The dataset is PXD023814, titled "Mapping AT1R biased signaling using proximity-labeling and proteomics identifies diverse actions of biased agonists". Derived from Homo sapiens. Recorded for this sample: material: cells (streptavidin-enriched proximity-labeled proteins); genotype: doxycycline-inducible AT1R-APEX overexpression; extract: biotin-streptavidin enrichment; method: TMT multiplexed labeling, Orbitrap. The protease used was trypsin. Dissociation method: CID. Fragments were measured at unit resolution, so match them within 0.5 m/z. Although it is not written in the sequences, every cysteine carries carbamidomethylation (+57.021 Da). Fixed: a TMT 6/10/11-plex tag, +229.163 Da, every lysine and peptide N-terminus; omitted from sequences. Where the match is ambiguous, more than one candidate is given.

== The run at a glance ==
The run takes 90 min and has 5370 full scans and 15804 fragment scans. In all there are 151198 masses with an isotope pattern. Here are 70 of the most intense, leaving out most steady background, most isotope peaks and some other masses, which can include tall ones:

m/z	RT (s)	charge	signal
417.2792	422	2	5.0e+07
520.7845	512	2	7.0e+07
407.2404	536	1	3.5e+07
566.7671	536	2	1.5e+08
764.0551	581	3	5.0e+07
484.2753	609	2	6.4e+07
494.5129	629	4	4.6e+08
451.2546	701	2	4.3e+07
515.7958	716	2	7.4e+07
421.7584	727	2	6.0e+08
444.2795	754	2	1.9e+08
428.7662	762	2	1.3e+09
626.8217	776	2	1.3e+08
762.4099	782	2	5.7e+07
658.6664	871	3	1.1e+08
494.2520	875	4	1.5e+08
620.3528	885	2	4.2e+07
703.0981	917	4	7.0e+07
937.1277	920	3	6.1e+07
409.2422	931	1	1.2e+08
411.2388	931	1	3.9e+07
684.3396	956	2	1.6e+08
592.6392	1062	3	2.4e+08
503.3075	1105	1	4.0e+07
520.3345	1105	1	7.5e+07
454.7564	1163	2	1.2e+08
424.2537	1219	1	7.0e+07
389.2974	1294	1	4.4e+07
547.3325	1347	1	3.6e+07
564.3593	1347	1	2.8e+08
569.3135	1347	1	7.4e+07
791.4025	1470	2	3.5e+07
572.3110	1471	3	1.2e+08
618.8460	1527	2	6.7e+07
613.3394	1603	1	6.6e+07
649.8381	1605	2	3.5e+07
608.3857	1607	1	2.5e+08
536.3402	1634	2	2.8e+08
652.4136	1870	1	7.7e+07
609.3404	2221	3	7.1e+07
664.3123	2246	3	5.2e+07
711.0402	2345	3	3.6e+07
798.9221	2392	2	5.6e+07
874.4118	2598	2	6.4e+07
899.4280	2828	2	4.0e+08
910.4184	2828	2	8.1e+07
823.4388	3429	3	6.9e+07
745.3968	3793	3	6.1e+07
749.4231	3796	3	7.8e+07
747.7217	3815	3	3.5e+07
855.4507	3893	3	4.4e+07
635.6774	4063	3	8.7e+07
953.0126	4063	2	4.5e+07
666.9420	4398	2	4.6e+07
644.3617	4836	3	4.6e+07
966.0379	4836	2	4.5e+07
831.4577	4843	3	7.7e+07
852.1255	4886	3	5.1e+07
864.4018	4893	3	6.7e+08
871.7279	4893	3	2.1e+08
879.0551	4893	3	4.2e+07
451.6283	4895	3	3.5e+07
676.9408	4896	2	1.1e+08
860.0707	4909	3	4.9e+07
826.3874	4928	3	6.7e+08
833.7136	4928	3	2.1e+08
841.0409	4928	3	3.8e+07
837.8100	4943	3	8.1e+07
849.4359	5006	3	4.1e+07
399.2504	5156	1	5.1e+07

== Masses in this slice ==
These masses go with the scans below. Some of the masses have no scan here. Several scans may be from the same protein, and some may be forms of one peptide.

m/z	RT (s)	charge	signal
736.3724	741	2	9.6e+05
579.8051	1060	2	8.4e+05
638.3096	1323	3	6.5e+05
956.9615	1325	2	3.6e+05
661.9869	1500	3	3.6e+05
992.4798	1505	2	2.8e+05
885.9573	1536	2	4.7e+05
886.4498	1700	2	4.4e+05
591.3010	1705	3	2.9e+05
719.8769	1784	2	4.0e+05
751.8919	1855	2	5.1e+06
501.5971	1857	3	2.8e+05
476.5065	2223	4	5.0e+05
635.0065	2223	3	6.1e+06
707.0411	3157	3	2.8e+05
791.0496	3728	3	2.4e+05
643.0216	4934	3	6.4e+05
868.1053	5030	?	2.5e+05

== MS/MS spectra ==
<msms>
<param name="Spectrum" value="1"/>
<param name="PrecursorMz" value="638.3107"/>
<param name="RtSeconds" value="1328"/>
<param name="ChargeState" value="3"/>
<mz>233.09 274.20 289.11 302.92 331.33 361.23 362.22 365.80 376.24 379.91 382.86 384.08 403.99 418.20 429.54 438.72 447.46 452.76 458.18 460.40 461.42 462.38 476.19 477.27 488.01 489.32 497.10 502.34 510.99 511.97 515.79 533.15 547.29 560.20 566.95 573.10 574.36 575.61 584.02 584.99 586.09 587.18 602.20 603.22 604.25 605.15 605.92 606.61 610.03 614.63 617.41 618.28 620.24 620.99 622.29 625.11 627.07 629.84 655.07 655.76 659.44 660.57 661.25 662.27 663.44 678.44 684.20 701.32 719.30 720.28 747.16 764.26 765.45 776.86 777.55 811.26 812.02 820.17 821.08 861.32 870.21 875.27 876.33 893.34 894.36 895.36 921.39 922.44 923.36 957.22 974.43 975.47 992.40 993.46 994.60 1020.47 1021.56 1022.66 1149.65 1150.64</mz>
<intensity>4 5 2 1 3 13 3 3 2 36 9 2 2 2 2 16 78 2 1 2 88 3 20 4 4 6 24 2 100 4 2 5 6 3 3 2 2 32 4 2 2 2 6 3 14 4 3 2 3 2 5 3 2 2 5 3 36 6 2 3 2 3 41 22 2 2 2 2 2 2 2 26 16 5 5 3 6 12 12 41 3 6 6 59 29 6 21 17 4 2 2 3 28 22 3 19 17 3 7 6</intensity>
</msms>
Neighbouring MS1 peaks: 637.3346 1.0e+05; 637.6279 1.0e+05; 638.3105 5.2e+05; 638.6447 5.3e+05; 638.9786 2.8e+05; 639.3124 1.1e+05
Putative IDs: {"PGYNPYVECQDSVR": 0.99}
Assignments:
274.20	y2
361.23	y3
476.19	y4
604.25	y5
764.26	y6
382.86	y6^2
893.34	y7
447.46	y7^2
992.40	y8
497.10	y8^2
627.07	y10^2
547.29	b3
661.25	b4
921.39	b6
461.42	b6^2
1020.47	b7
510.99	b7^2
1149.65	b8
575.61	b8^2
776.86	b11^2
820.17	b12^2
875.27	y7-18
876.33	y7-17
974.43	y8-18
362.22	y3 M+1
477.27	y4 M+1
605.15	y5 M+1
662.27	b4 M+1
894.36	y7 M+1
993.46	y8 M+1
1150.64	b8 M+1

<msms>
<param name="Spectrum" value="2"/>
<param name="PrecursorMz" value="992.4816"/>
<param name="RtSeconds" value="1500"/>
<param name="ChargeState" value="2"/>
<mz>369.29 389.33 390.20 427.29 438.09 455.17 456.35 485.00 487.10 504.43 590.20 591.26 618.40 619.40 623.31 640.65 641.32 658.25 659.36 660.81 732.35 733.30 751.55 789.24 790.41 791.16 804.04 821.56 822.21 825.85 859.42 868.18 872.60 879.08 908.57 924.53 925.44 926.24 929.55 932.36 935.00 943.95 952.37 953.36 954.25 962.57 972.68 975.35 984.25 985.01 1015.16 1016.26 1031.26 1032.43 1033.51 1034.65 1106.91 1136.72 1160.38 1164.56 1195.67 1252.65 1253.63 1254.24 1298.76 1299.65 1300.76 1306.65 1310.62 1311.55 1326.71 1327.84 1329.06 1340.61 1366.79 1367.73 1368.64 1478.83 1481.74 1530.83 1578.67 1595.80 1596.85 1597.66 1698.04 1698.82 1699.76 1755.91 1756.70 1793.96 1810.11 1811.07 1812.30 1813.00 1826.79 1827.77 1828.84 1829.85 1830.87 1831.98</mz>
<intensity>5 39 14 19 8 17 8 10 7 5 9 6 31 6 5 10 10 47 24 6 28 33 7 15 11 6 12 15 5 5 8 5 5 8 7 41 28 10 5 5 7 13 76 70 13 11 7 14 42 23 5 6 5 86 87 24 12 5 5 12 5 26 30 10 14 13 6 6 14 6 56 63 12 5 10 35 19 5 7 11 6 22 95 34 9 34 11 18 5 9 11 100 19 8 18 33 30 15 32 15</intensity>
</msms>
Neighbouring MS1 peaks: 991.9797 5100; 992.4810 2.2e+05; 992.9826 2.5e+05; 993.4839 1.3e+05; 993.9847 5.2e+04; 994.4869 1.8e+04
Putative IDs: {"GPAYNGYPGGYPGDVDR": 0.99}
Assignments:
389.33	y3
504.43	y4
658.25	y6
821.56	y7
1032.43	y10
1195.67	y11
1252.65	y12
1366.79	y13
455.17	b3
618.40	b4
732.35	b5
789.24	b6
952.37	b7
1326.71	b11
1595.80	b14
487.10	y4-17
641.32	y6-17
1578.67	b14-17
427.29	a3
924.53	a7
390.20	y3 M+1
619.40	b4 M+1
659.36	y6 M+1

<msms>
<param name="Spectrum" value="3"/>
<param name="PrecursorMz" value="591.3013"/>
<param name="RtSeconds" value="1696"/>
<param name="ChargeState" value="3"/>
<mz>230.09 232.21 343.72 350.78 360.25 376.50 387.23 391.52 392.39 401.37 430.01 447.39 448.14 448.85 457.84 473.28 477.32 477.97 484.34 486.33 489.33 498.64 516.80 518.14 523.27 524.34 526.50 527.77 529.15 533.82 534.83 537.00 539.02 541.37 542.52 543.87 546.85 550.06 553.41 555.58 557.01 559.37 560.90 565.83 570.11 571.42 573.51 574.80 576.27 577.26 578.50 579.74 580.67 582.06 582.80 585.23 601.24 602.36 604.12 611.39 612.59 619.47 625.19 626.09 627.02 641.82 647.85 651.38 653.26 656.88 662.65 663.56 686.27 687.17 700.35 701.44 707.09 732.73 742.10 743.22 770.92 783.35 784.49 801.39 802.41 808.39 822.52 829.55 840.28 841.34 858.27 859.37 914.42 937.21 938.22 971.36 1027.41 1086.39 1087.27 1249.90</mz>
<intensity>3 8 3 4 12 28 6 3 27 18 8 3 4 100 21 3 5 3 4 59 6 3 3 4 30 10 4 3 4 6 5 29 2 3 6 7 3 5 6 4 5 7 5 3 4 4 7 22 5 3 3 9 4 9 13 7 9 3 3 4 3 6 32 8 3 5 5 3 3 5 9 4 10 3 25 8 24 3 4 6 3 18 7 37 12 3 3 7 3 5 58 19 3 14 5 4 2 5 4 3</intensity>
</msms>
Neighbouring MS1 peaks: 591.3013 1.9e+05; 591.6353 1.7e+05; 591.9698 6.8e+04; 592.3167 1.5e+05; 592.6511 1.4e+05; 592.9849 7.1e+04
Putative IDs: {"QGN(deam)AVTLGDYYQGR": 0.60, "Q(deam)GNAVTLGDYYQGR": 0.35}
Positional isomers that this scan does not fully resolve.
Assignments (first sequence):
360.25	y3
523.27	y4
686.27	y5
858.27	y7
537.00	y9^2
601.24	b4
700.35	b5
914.42	b7
457.84	b7^2
625.19	b10^2
707.09	b11^2
448.85	b7-18^2
387.23	a2
401.37	y6^2 or b6^2
486.33	y8^2 or b8^2
783.35	b6-18 or y6-18
801.39	b6 or y6
524.34	y4 M+1
602.36	b4 M+1
687.17	y5 M+1
701.44	b5 M+1
859.37	y7 M+1

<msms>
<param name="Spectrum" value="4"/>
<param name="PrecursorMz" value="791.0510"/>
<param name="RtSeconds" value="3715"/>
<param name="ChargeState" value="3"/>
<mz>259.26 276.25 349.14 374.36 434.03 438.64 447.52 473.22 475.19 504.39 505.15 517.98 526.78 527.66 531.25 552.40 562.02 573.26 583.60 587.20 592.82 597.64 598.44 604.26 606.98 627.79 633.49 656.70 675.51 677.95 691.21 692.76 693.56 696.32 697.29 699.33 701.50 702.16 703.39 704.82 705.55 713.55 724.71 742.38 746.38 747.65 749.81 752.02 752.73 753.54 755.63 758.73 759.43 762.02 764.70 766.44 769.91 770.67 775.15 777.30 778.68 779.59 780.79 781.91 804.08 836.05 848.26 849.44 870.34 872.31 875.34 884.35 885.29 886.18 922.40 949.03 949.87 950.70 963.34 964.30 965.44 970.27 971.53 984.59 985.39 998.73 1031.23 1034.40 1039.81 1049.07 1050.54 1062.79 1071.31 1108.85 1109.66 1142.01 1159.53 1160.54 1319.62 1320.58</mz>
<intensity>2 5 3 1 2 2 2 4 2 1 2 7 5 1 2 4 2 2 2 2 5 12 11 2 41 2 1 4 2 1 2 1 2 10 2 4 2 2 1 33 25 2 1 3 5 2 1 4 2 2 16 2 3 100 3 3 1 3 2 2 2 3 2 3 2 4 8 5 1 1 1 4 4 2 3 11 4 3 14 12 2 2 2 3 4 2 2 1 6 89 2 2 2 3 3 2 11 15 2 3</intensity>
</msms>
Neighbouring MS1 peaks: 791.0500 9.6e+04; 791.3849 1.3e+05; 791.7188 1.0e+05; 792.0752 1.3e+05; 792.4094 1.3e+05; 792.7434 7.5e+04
Putative IDs: {"HTEVPTGTCPVDPFEAQWA": 0.99}
Assignments:
276.25	y2
475.19	y4
848.26	y7
963.34	y8
1159.53	y10
696.32	b4
526.78	b8^2
606.98	b9^2
704.82	b11^2
762.02	b12^2
884.35	b14^2
949.03	b15^2
984.59	b16^2
587.20	y5-17
697.29	b4 M+1
849.44	y7 M+1

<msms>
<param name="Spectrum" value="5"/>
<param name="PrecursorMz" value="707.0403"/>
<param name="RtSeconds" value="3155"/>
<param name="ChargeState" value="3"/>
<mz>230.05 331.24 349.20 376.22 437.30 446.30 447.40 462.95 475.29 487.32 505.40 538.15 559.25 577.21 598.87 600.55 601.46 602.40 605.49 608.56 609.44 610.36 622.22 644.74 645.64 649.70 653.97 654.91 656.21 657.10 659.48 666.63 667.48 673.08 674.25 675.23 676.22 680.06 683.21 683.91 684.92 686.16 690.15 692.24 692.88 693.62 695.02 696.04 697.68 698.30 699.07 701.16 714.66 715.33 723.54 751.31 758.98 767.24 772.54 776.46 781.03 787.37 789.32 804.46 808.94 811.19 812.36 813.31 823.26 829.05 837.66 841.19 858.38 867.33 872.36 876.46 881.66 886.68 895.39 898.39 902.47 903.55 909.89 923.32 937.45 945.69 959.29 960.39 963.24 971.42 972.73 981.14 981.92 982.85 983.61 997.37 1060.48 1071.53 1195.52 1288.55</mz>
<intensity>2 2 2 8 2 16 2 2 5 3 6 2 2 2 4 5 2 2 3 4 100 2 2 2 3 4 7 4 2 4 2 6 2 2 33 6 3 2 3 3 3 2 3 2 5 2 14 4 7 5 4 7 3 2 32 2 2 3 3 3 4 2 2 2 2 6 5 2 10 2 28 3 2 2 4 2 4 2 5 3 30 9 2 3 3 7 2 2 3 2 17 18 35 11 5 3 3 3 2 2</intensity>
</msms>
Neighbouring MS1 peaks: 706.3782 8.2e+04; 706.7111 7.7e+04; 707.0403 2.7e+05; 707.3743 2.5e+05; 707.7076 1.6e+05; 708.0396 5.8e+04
Putative IDs: {"TDLDLDGYVSGQEVK and a sodium ion in place of a proton (+21.982 Da), position not fixed by the fragments": 0.90}
Assignments:
376.22	y1
475.29	y2
898.39	y6
997.37	y7
609.44	y9^2
723.54	y11^2
781.03	y12^2
837.66	y13^2
331.24	b1
446.30	b2
559.25	b3
674.25	b4
787.37	b5
902.47	b6
959.29	b7
823.26	b13^2
447.40	b2 M+1
675.23	b4 M+1
903.55	b6 M+1

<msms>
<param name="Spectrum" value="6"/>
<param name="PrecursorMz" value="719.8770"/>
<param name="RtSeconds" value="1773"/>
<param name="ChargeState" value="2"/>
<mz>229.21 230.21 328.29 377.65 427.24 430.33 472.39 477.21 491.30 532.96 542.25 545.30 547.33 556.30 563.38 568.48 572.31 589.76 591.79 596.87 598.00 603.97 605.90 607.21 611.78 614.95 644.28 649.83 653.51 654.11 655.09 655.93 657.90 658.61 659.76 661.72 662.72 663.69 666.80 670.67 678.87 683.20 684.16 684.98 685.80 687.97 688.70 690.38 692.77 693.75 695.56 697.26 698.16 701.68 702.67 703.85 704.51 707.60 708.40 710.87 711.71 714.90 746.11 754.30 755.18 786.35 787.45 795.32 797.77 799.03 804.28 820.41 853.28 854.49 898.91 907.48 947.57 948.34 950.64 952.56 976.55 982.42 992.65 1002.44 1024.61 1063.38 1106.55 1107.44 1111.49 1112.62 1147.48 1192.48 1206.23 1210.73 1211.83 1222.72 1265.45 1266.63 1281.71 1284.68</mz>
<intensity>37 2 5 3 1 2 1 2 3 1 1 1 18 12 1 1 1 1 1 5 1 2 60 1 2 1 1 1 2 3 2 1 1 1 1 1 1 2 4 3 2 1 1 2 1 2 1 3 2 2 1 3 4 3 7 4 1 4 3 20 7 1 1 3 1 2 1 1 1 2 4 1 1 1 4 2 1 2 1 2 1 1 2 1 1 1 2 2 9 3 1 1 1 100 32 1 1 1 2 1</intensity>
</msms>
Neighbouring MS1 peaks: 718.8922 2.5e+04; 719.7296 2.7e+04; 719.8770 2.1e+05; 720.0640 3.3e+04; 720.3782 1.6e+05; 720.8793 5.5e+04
Putative IDs: {"SSSAGGQGSYVPL": 0.98}
Assignments:
229.21	y2
328.29	y3
804.28	b7
1111.49	b10
1210.73	b11
710.87	parent-18^2
1112.62	b10 M+1
1211.83	b11 M+1

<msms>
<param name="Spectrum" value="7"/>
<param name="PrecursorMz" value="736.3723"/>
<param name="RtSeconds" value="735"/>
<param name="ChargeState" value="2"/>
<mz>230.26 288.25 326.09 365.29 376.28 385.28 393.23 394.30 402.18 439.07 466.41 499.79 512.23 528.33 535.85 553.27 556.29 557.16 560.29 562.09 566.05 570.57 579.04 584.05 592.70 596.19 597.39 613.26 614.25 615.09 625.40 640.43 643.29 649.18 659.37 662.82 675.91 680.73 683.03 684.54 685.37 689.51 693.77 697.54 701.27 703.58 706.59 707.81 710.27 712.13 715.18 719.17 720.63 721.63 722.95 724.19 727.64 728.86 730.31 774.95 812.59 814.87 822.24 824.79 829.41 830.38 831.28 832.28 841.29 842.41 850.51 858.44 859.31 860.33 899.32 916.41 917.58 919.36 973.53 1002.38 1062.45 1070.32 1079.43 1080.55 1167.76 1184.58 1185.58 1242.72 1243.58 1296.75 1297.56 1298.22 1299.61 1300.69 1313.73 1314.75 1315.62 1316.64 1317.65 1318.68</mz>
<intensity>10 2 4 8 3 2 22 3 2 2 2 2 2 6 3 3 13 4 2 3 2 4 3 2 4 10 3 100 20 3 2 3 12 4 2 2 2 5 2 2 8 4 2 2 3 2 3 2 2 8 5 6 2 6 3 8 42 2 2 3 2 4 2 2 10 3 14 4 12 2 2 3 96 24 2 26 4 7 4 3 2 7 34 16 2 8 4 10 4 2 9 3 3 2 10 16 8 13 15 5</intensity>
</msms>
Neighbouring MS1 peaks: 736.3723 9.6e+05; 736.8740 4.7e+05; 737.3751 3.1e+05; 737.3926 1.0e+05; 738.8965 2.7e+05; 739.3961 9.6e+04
Putative IDs: {"YYSSEPNNLR": 0.99}
Assignments:
288.25	y2
402.18	y3
613.26	y5
829.41	y7
916.41	y8
1079.43	y9
393.23	b1
556.29	b2
643.29	b3
730.31	b4
859.31	b5
1184.58	b8
1297.56	b9
385.28	y3-17
596.19	y5-17
1062.45	y9-17
841.29	b5-18
365.29	a1
528.33	a2
727.64	parent-18^2
394.30	b1 M+1
557.16	b2 M+1
614.25	y5 M+1
830.38	y7 M+1
842.41	b5-18 M+1
860.33	b5 M+1
917.58	y8 M+1
1080.55	y9 M+1
1185.58	b8 M+1

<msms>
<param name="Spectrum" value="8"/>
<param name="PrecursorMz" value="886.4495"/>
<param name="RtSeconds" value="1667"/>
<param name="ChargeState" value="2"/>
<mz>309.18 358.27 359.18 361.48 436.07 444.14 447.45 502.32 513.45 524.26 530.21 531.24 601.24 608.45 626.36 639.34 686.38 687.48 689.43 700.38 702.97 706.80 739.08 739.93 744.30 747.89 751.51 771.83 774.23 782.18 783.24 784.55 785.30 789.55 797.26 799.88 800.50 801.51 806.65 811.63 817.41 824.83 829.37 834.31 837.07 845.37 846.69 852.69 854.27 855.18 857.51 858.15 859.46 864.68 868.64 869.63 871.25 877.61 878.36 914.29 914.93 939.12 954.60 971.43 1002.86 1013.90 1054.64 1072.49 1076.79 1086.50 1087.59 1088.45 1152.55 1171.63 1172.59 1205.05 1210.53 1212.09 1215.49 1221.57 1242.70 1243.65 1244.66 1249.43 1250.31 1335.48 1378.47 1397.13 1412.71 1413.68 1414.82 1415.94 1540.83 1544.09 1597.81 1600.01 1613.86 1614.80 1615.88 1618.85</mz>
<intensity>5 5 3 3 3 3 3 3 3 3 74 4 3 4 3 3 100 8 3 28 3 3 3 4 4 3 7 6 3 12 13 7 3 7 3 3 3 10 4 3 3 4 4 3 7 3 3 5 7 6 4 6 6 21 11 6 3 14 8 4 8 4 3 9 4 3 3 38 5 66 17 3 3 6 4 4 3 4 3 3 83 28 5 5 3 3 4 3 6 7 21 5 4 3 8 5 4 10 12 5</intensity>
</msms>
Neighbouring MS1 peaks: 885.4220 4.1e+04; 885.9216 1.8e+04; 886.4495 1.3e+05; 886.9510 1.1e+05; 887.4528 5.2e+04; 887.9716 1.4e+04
Putative IDs: {"QGN(deam)AVTLGDYYQGR": 0.95}
Assignments:
686.38	y5
1072.49	y9
1171.63	y10
1242.70	y11
1414.82	y13
358.27	b1
530.21	b3
601.24	b4
700.38	b5
1086.50	b9
1412.71	b11
1540.83	b12
1597.81	b13
502.32	a3
783.24	y6-18 or b6-18
801.51	b6 or y6
971.43	y8 or b8
877.61	parent-18^2
531.24	b3 M+1
687.48	y5 M+1
1087.59	b9 M+1
1172.59	y10 M+1
1243.65	y11 M+1
1415.94	y13 M+1

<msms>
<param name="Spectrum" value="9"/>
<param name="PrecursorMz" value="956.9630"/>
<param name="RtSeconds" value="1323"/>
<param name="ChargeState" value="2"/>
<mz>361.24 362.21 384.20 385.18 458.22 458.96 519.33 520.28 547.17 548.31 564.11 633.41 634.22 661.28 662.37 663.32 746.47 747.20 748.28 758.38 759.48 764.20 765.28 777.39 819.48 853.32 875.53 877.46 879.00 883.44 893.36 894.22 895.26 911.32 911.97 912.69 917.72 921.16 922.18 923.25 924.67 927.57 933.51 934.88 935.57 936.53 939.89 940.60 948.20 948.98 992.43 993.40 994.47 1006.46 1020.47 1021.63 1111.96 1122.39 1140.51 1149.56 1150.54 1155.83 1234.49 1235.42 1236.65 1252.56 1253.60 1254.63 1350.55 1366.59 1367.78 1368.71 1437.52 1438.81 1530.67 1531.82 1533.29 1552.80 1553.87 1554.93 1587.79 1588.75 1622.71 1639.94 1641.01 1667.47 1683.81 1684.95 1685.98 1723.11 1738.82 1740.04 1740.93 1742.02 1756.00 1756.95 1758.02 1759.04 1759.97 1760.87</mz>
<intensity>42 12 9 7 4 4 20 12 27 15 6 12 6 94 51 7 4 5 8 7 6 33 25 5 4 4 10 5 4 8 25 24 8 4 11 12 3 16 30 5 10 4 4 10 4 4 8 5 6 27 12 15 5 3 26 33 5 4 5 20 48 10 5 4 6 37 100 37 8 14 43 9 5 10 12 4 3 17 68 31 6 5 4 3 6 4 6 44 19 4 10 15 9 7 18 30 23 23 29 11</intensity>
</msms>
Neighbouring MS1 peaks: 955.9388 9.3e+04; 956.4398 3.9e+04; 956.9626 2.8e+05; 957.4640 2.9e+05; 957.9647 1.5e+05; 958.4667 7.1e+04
Same neutral mass as scan 1, in a different charge state and at about the same time. The peaks in common include that scan's b3, b4, b7, b8, y3, y6, y7 and y8.
Putative IDs: {"PGYNPYVECQDSVR": 0.99}
Assignments:
361.24	y3
764.20	y6
893.36	y7
992.43	y8
1252.56	y10
1366.59	y11
384.20	b2
547.17	b3
661.28	b4
758.38	b5
1020.47	b7
1149.56	b8
1437.52	b10
1552.80	b11
1738.82	b13
458.22	y4-18
747.20	y6-17
1234.49	y10-18
1622.71	b12-17
519.33	a3
633.41	a4
362.21	y3 M+1
662.37	b4 M+1

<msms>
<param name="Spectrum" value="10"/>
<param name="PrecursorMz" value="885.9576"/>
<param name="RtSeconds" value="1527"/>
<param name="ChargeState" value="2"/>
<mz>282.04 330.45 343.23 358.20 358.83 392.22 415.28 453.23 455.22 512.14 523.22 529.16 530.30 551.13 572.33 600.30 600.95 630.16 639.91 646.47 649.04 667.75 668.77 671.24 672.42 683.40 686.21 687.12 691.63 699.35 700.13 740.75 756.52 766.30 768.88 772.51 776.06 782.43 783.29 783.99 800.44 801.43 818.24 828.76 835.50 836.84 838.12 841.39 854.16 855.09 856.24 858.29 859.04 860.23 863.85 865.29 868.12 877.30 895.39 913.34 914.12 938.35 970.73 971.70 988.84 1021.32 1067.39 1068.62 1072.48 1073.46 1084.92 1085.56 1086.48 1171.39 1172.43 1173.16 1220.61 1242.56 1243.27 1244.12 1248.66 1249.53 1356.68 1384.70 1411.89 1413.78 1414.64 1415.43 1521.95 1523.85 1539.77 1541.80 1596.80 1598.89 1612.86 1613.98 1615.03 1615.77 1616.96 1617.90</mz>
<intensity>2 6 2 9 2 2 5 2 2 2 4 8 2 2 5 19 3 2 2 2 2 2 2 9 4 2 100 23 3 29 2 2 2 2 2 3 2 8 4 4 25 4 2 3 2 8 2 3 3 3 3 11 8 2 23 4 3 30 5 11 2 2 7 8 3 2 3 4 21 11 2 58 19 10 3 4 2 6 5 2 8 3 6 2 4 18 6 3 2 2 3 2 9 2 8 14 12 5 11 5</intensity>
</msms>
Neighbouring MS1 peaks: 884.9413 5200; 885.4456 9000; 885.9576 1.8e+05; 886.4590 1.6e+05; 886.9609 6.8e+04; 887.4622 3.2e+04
Relative to scan 8, the neutral mass is about 0.98 Da lighter. Recurring here: that scan's b1, y5, y9, y10 and y11.
Putative IDs: {"QGNAVTLGDYYQGR": 0.99}
Assignments:
523.22	y4
686.21	y5
858.29	y7
1072.48	y9
1171.39	y10
1242.56	y11
1356.68	y12
1413.78	y13
358.20	b1
415.28	b2
529.16	b3
600.30	b4
699.35	b5
800.44	b6
1085.56	b9
1248.66	b10
1539.77	b12
1596.80	b13
343.23	y3-17
841.39	y7-17
512.14	b3-17
782.43	b6-18
572.33	a4
671.24	a5
772.51	a6
530.30	b3 M+1
687.12	y5 M+1
1073.46	y9 M+1
1086.48	b9 M+1
1172.43	y10 M+1
1249.53	b10 M+1
1414.64	y13 M+1

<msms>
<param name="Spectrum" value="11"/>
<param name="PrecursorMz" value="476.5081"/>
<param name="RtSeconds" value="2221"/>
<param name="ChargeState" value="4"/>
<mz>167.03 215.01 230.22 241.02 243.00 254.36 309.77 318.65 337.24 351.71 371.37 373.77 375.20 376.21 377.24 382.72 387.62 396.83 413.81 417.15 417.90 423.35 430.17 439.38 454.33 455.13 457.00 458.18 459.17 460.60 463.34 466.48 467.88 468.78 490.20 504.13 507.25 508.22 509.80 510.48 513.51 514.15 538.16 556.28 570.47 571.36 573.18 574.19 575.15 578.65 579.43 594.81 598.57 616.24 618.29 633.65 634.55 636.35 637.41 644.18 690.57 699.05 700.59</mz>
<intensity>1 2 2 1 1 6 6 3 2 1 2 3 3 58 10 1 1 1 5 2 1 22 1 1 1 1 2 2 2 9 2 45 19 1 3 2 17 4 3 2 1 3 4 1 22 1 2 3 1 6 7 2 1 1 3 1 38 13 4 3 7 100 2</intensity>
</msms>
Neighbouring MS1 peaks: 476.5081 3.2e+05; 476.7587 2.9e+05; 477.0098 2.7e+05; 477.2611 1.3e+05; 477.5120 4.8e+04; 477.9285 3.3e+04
Putative IDs: {"GTADVTHDLQEMK": 0.99}
Assignments:
376.21	y1
507.25	y2
636.35	y3
574.19	b4
570.47	b9^2
634.55	b10^2
699.05	b11^2
490.20	y2-17
618.29	y3-18
377.24	y1 M+1
508.22	y2 M+1
575.15	b4 M+1
637.41	y3 M+1

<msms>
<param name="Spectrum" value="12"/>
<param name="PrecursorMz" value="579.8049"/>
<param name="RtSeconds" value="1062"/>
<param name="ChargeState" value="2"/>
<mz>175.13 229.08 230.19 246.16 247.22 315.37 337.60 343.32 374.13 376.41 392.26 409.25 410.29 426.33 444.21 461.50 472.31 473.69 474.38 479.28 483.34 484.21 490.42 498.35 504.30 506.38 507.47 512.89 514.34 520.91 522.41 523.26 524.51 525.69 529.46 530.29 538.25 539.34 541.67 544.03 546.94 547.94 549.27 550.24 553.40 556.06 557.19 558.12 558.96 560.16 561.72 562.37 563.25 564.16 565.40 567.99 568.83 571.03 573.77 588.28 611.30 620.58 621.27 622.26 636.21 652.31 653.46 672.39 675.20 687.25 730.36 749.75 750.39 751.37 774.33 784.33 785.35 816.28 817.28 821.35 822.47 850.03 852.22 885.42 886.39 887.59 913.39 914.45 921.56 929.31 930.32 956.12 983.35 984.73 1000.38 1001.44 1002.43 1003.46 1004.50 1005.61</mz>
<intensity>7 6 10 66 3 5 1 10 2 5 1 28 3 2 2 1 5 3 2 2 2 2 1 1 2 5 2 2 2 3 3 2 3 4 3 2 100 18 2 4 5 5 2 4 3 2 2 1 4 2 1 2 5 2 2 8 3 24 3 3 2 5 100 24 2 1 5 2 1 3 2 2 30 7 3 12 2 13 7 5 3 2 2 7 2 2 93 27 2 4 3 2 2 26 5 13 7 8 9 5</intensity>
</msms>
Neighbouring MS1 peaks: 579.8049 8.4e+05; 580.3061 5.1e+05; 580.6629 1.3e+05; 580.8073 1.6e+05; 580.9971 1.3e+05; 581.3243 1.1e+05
Putative IDs: {"LYDYEAR": 0.99}
Assignments:
175.13	y1
246.16	y2
538.25	y4
816.28	y6
343.32	b1
506.38	b2
621.27	b3
784.33	b4
913.39	b5
984.73	b6
229.08	y2-17
315.37	a1
571.03	parent-18^2
507.47	b2 M+1
539.34	y4 M+1
622.26	b3 M+1
785.35	b4 M+1
817.28	y6 M+1
914.45	b5 M+1

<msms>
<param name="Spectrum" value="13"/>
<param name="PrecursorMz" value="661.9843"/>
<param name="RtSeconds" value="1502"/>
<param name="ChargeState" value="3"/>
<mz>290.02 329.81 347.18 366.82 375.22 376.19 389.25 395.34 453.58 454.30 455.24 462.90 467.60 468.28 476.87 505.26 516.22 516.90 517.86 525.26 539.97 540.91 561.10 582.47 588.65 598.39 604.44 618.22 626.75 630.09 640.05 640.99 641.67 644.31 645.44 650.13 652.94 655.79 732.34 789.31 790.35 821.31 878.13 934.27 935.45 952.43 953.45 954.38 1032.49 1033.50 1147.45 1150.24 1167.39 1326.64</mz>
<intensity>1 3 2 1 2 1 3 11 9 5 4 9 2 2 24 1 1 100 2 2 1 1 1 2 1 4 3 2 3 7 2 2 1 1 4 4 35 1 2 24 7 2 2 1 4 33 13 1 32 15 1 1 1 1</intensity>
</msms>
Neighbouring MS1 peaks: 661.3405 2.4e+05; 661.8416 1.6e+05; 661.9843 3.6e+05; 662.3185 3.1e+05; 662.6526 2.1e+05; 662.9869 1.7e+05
Same neutral mass as scan 2, at another charge and at about the same time. Recurring here: that scan's b5, b7, b11, y3 and y10.
Putative IDs: {"GPAYNGYPGGYPGDVDR": 0.99}
Assignments:
389.25	y3
329.81	y6^2
1032.49	y10
516.90	y10^2
598.39	y11^2
626.75	y12^2
732.34	b5
395.34	b6^2
952.43	b7
476.87	b7^2
582.47	b10^2
1326.64	b11
789.31	b6 or b14-18^2
953.45	b7 M+1
1033.50	y10 M+1

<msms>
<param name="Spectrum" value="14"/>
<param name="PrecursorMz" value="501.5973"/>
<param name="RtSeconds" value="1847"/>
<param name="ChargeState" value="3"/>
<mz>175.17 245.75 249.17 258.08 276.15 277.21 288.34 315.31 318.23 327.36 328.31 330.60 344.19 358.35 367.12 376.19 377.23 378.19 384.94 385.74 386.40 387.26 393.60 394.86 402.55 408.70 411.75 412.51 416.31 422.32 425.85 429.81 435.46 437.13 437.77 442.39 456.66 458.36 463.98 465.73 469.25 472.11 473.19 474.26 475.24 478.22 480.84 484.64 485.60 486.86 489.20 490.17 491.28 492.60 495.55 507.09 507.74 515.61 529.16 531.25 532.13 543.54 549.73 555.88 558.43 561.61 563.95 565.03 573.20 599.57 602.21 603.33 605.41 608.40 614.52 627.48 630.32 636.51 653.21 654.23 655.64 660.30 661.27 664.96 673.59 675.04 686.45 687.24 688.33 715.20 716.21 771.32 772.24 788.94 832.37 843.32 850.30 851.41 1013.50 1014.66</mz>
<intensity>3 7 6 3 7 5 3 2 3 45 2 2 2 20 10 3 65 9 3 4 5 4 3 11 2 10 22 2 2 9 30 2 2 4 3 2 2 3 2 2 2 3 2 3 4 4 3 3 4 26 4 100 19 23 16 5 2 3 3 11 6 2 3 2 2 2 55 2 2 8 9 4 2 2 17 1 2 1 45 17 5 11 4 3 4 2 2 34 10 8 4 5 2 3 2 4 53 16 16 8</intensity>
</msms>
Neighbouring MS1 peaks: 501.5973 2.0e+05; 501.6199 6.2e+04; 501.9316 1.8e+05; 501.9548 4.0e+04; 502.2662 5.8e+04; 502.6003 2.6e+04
Putative IDs: {"LDN(deam)GGYYITTR": 0.98}
Assignments:
175.17	y1
276.15	y2
377.23	y3
490.17	y4
653.21	y5
327.36	y5^2
408.70	y6^2
437.13	y7^2
573.20	b3
630.32	b4
687.24	b5
850.30	b6
425.85	b6^2
1013.50	b7
563.95	b8^2
614.52	b9^2
258.08	y2-18
602.21	a4
495.55	parent-18^3
378.19	y3 M+1
491.28	y4 M+1
654.23	y5 M+1
688.33	b5 M+1
851.41	b6 M+1
1014.66	b7 M+1

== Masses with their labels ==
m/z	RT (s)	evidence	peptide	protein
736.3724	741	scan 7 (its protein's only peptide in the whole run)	YYSSEPNNLR	EPB41L4B (rests on one peptide)
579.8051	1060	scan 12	LYDYEAR	YES1 (or a close relative)
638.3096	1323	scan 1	PGYNPYVECQDSVR	LSR
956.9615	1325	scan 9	PGYNPYVECQDSVR	LSR
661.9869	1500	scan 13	GPAYNGYPGGYPGDVDR	LSR
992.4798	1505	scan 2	GPAYNGYPGGYPGDVDR	LSR
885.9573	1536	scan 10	QGNAVTLGDYYQGR	LSR
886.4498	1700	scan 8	QGN(deam)AVTLGDYYQGR	LSR
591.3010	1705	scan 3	QGN(deam)AVTLGDYYQGR (site uncertain)	LSR
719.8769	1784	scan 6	SSSAGGQGSYVPL	LSR
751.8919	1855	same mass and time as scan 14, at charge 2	LDN(deam)GGYYITTR	YES1 (or a close relative)
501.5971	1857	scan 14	LDN(deam)GGYYITTR	YES1 (or a close relative)
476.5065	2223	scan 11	GTADVTHDLQEMK	SLC2A1
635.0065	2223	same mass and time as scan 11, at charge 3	GTADVTHDLQEMK	SLC2A1
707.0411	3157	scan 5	TDLDLDGYVSGQEVK with a sodium ion in place of a proton (+21.982 Da); the site is not settled	EPS15L1
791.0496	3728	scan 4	HTEVPTGTCPVDPFEAQWA	NUMB
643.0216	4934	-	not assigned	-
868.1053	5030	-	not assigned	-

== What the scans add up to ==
- Scans 1, 2, 3, 6, 8, 9, 10 and 13: 4 peptides of Lipolysis-stimulated lipoprotein receptor (LSR, Q86X29). These scans cover residues 158-171, 180-193 and 346-375 of its 649 residues.
- Scans 12 and 14: 2 peptides of Tyrosine-protein kinase Yes (YES1, P07947). These scans cover residues 99-105 and 217-227 of its 543 residues. Each could also come from a close relative.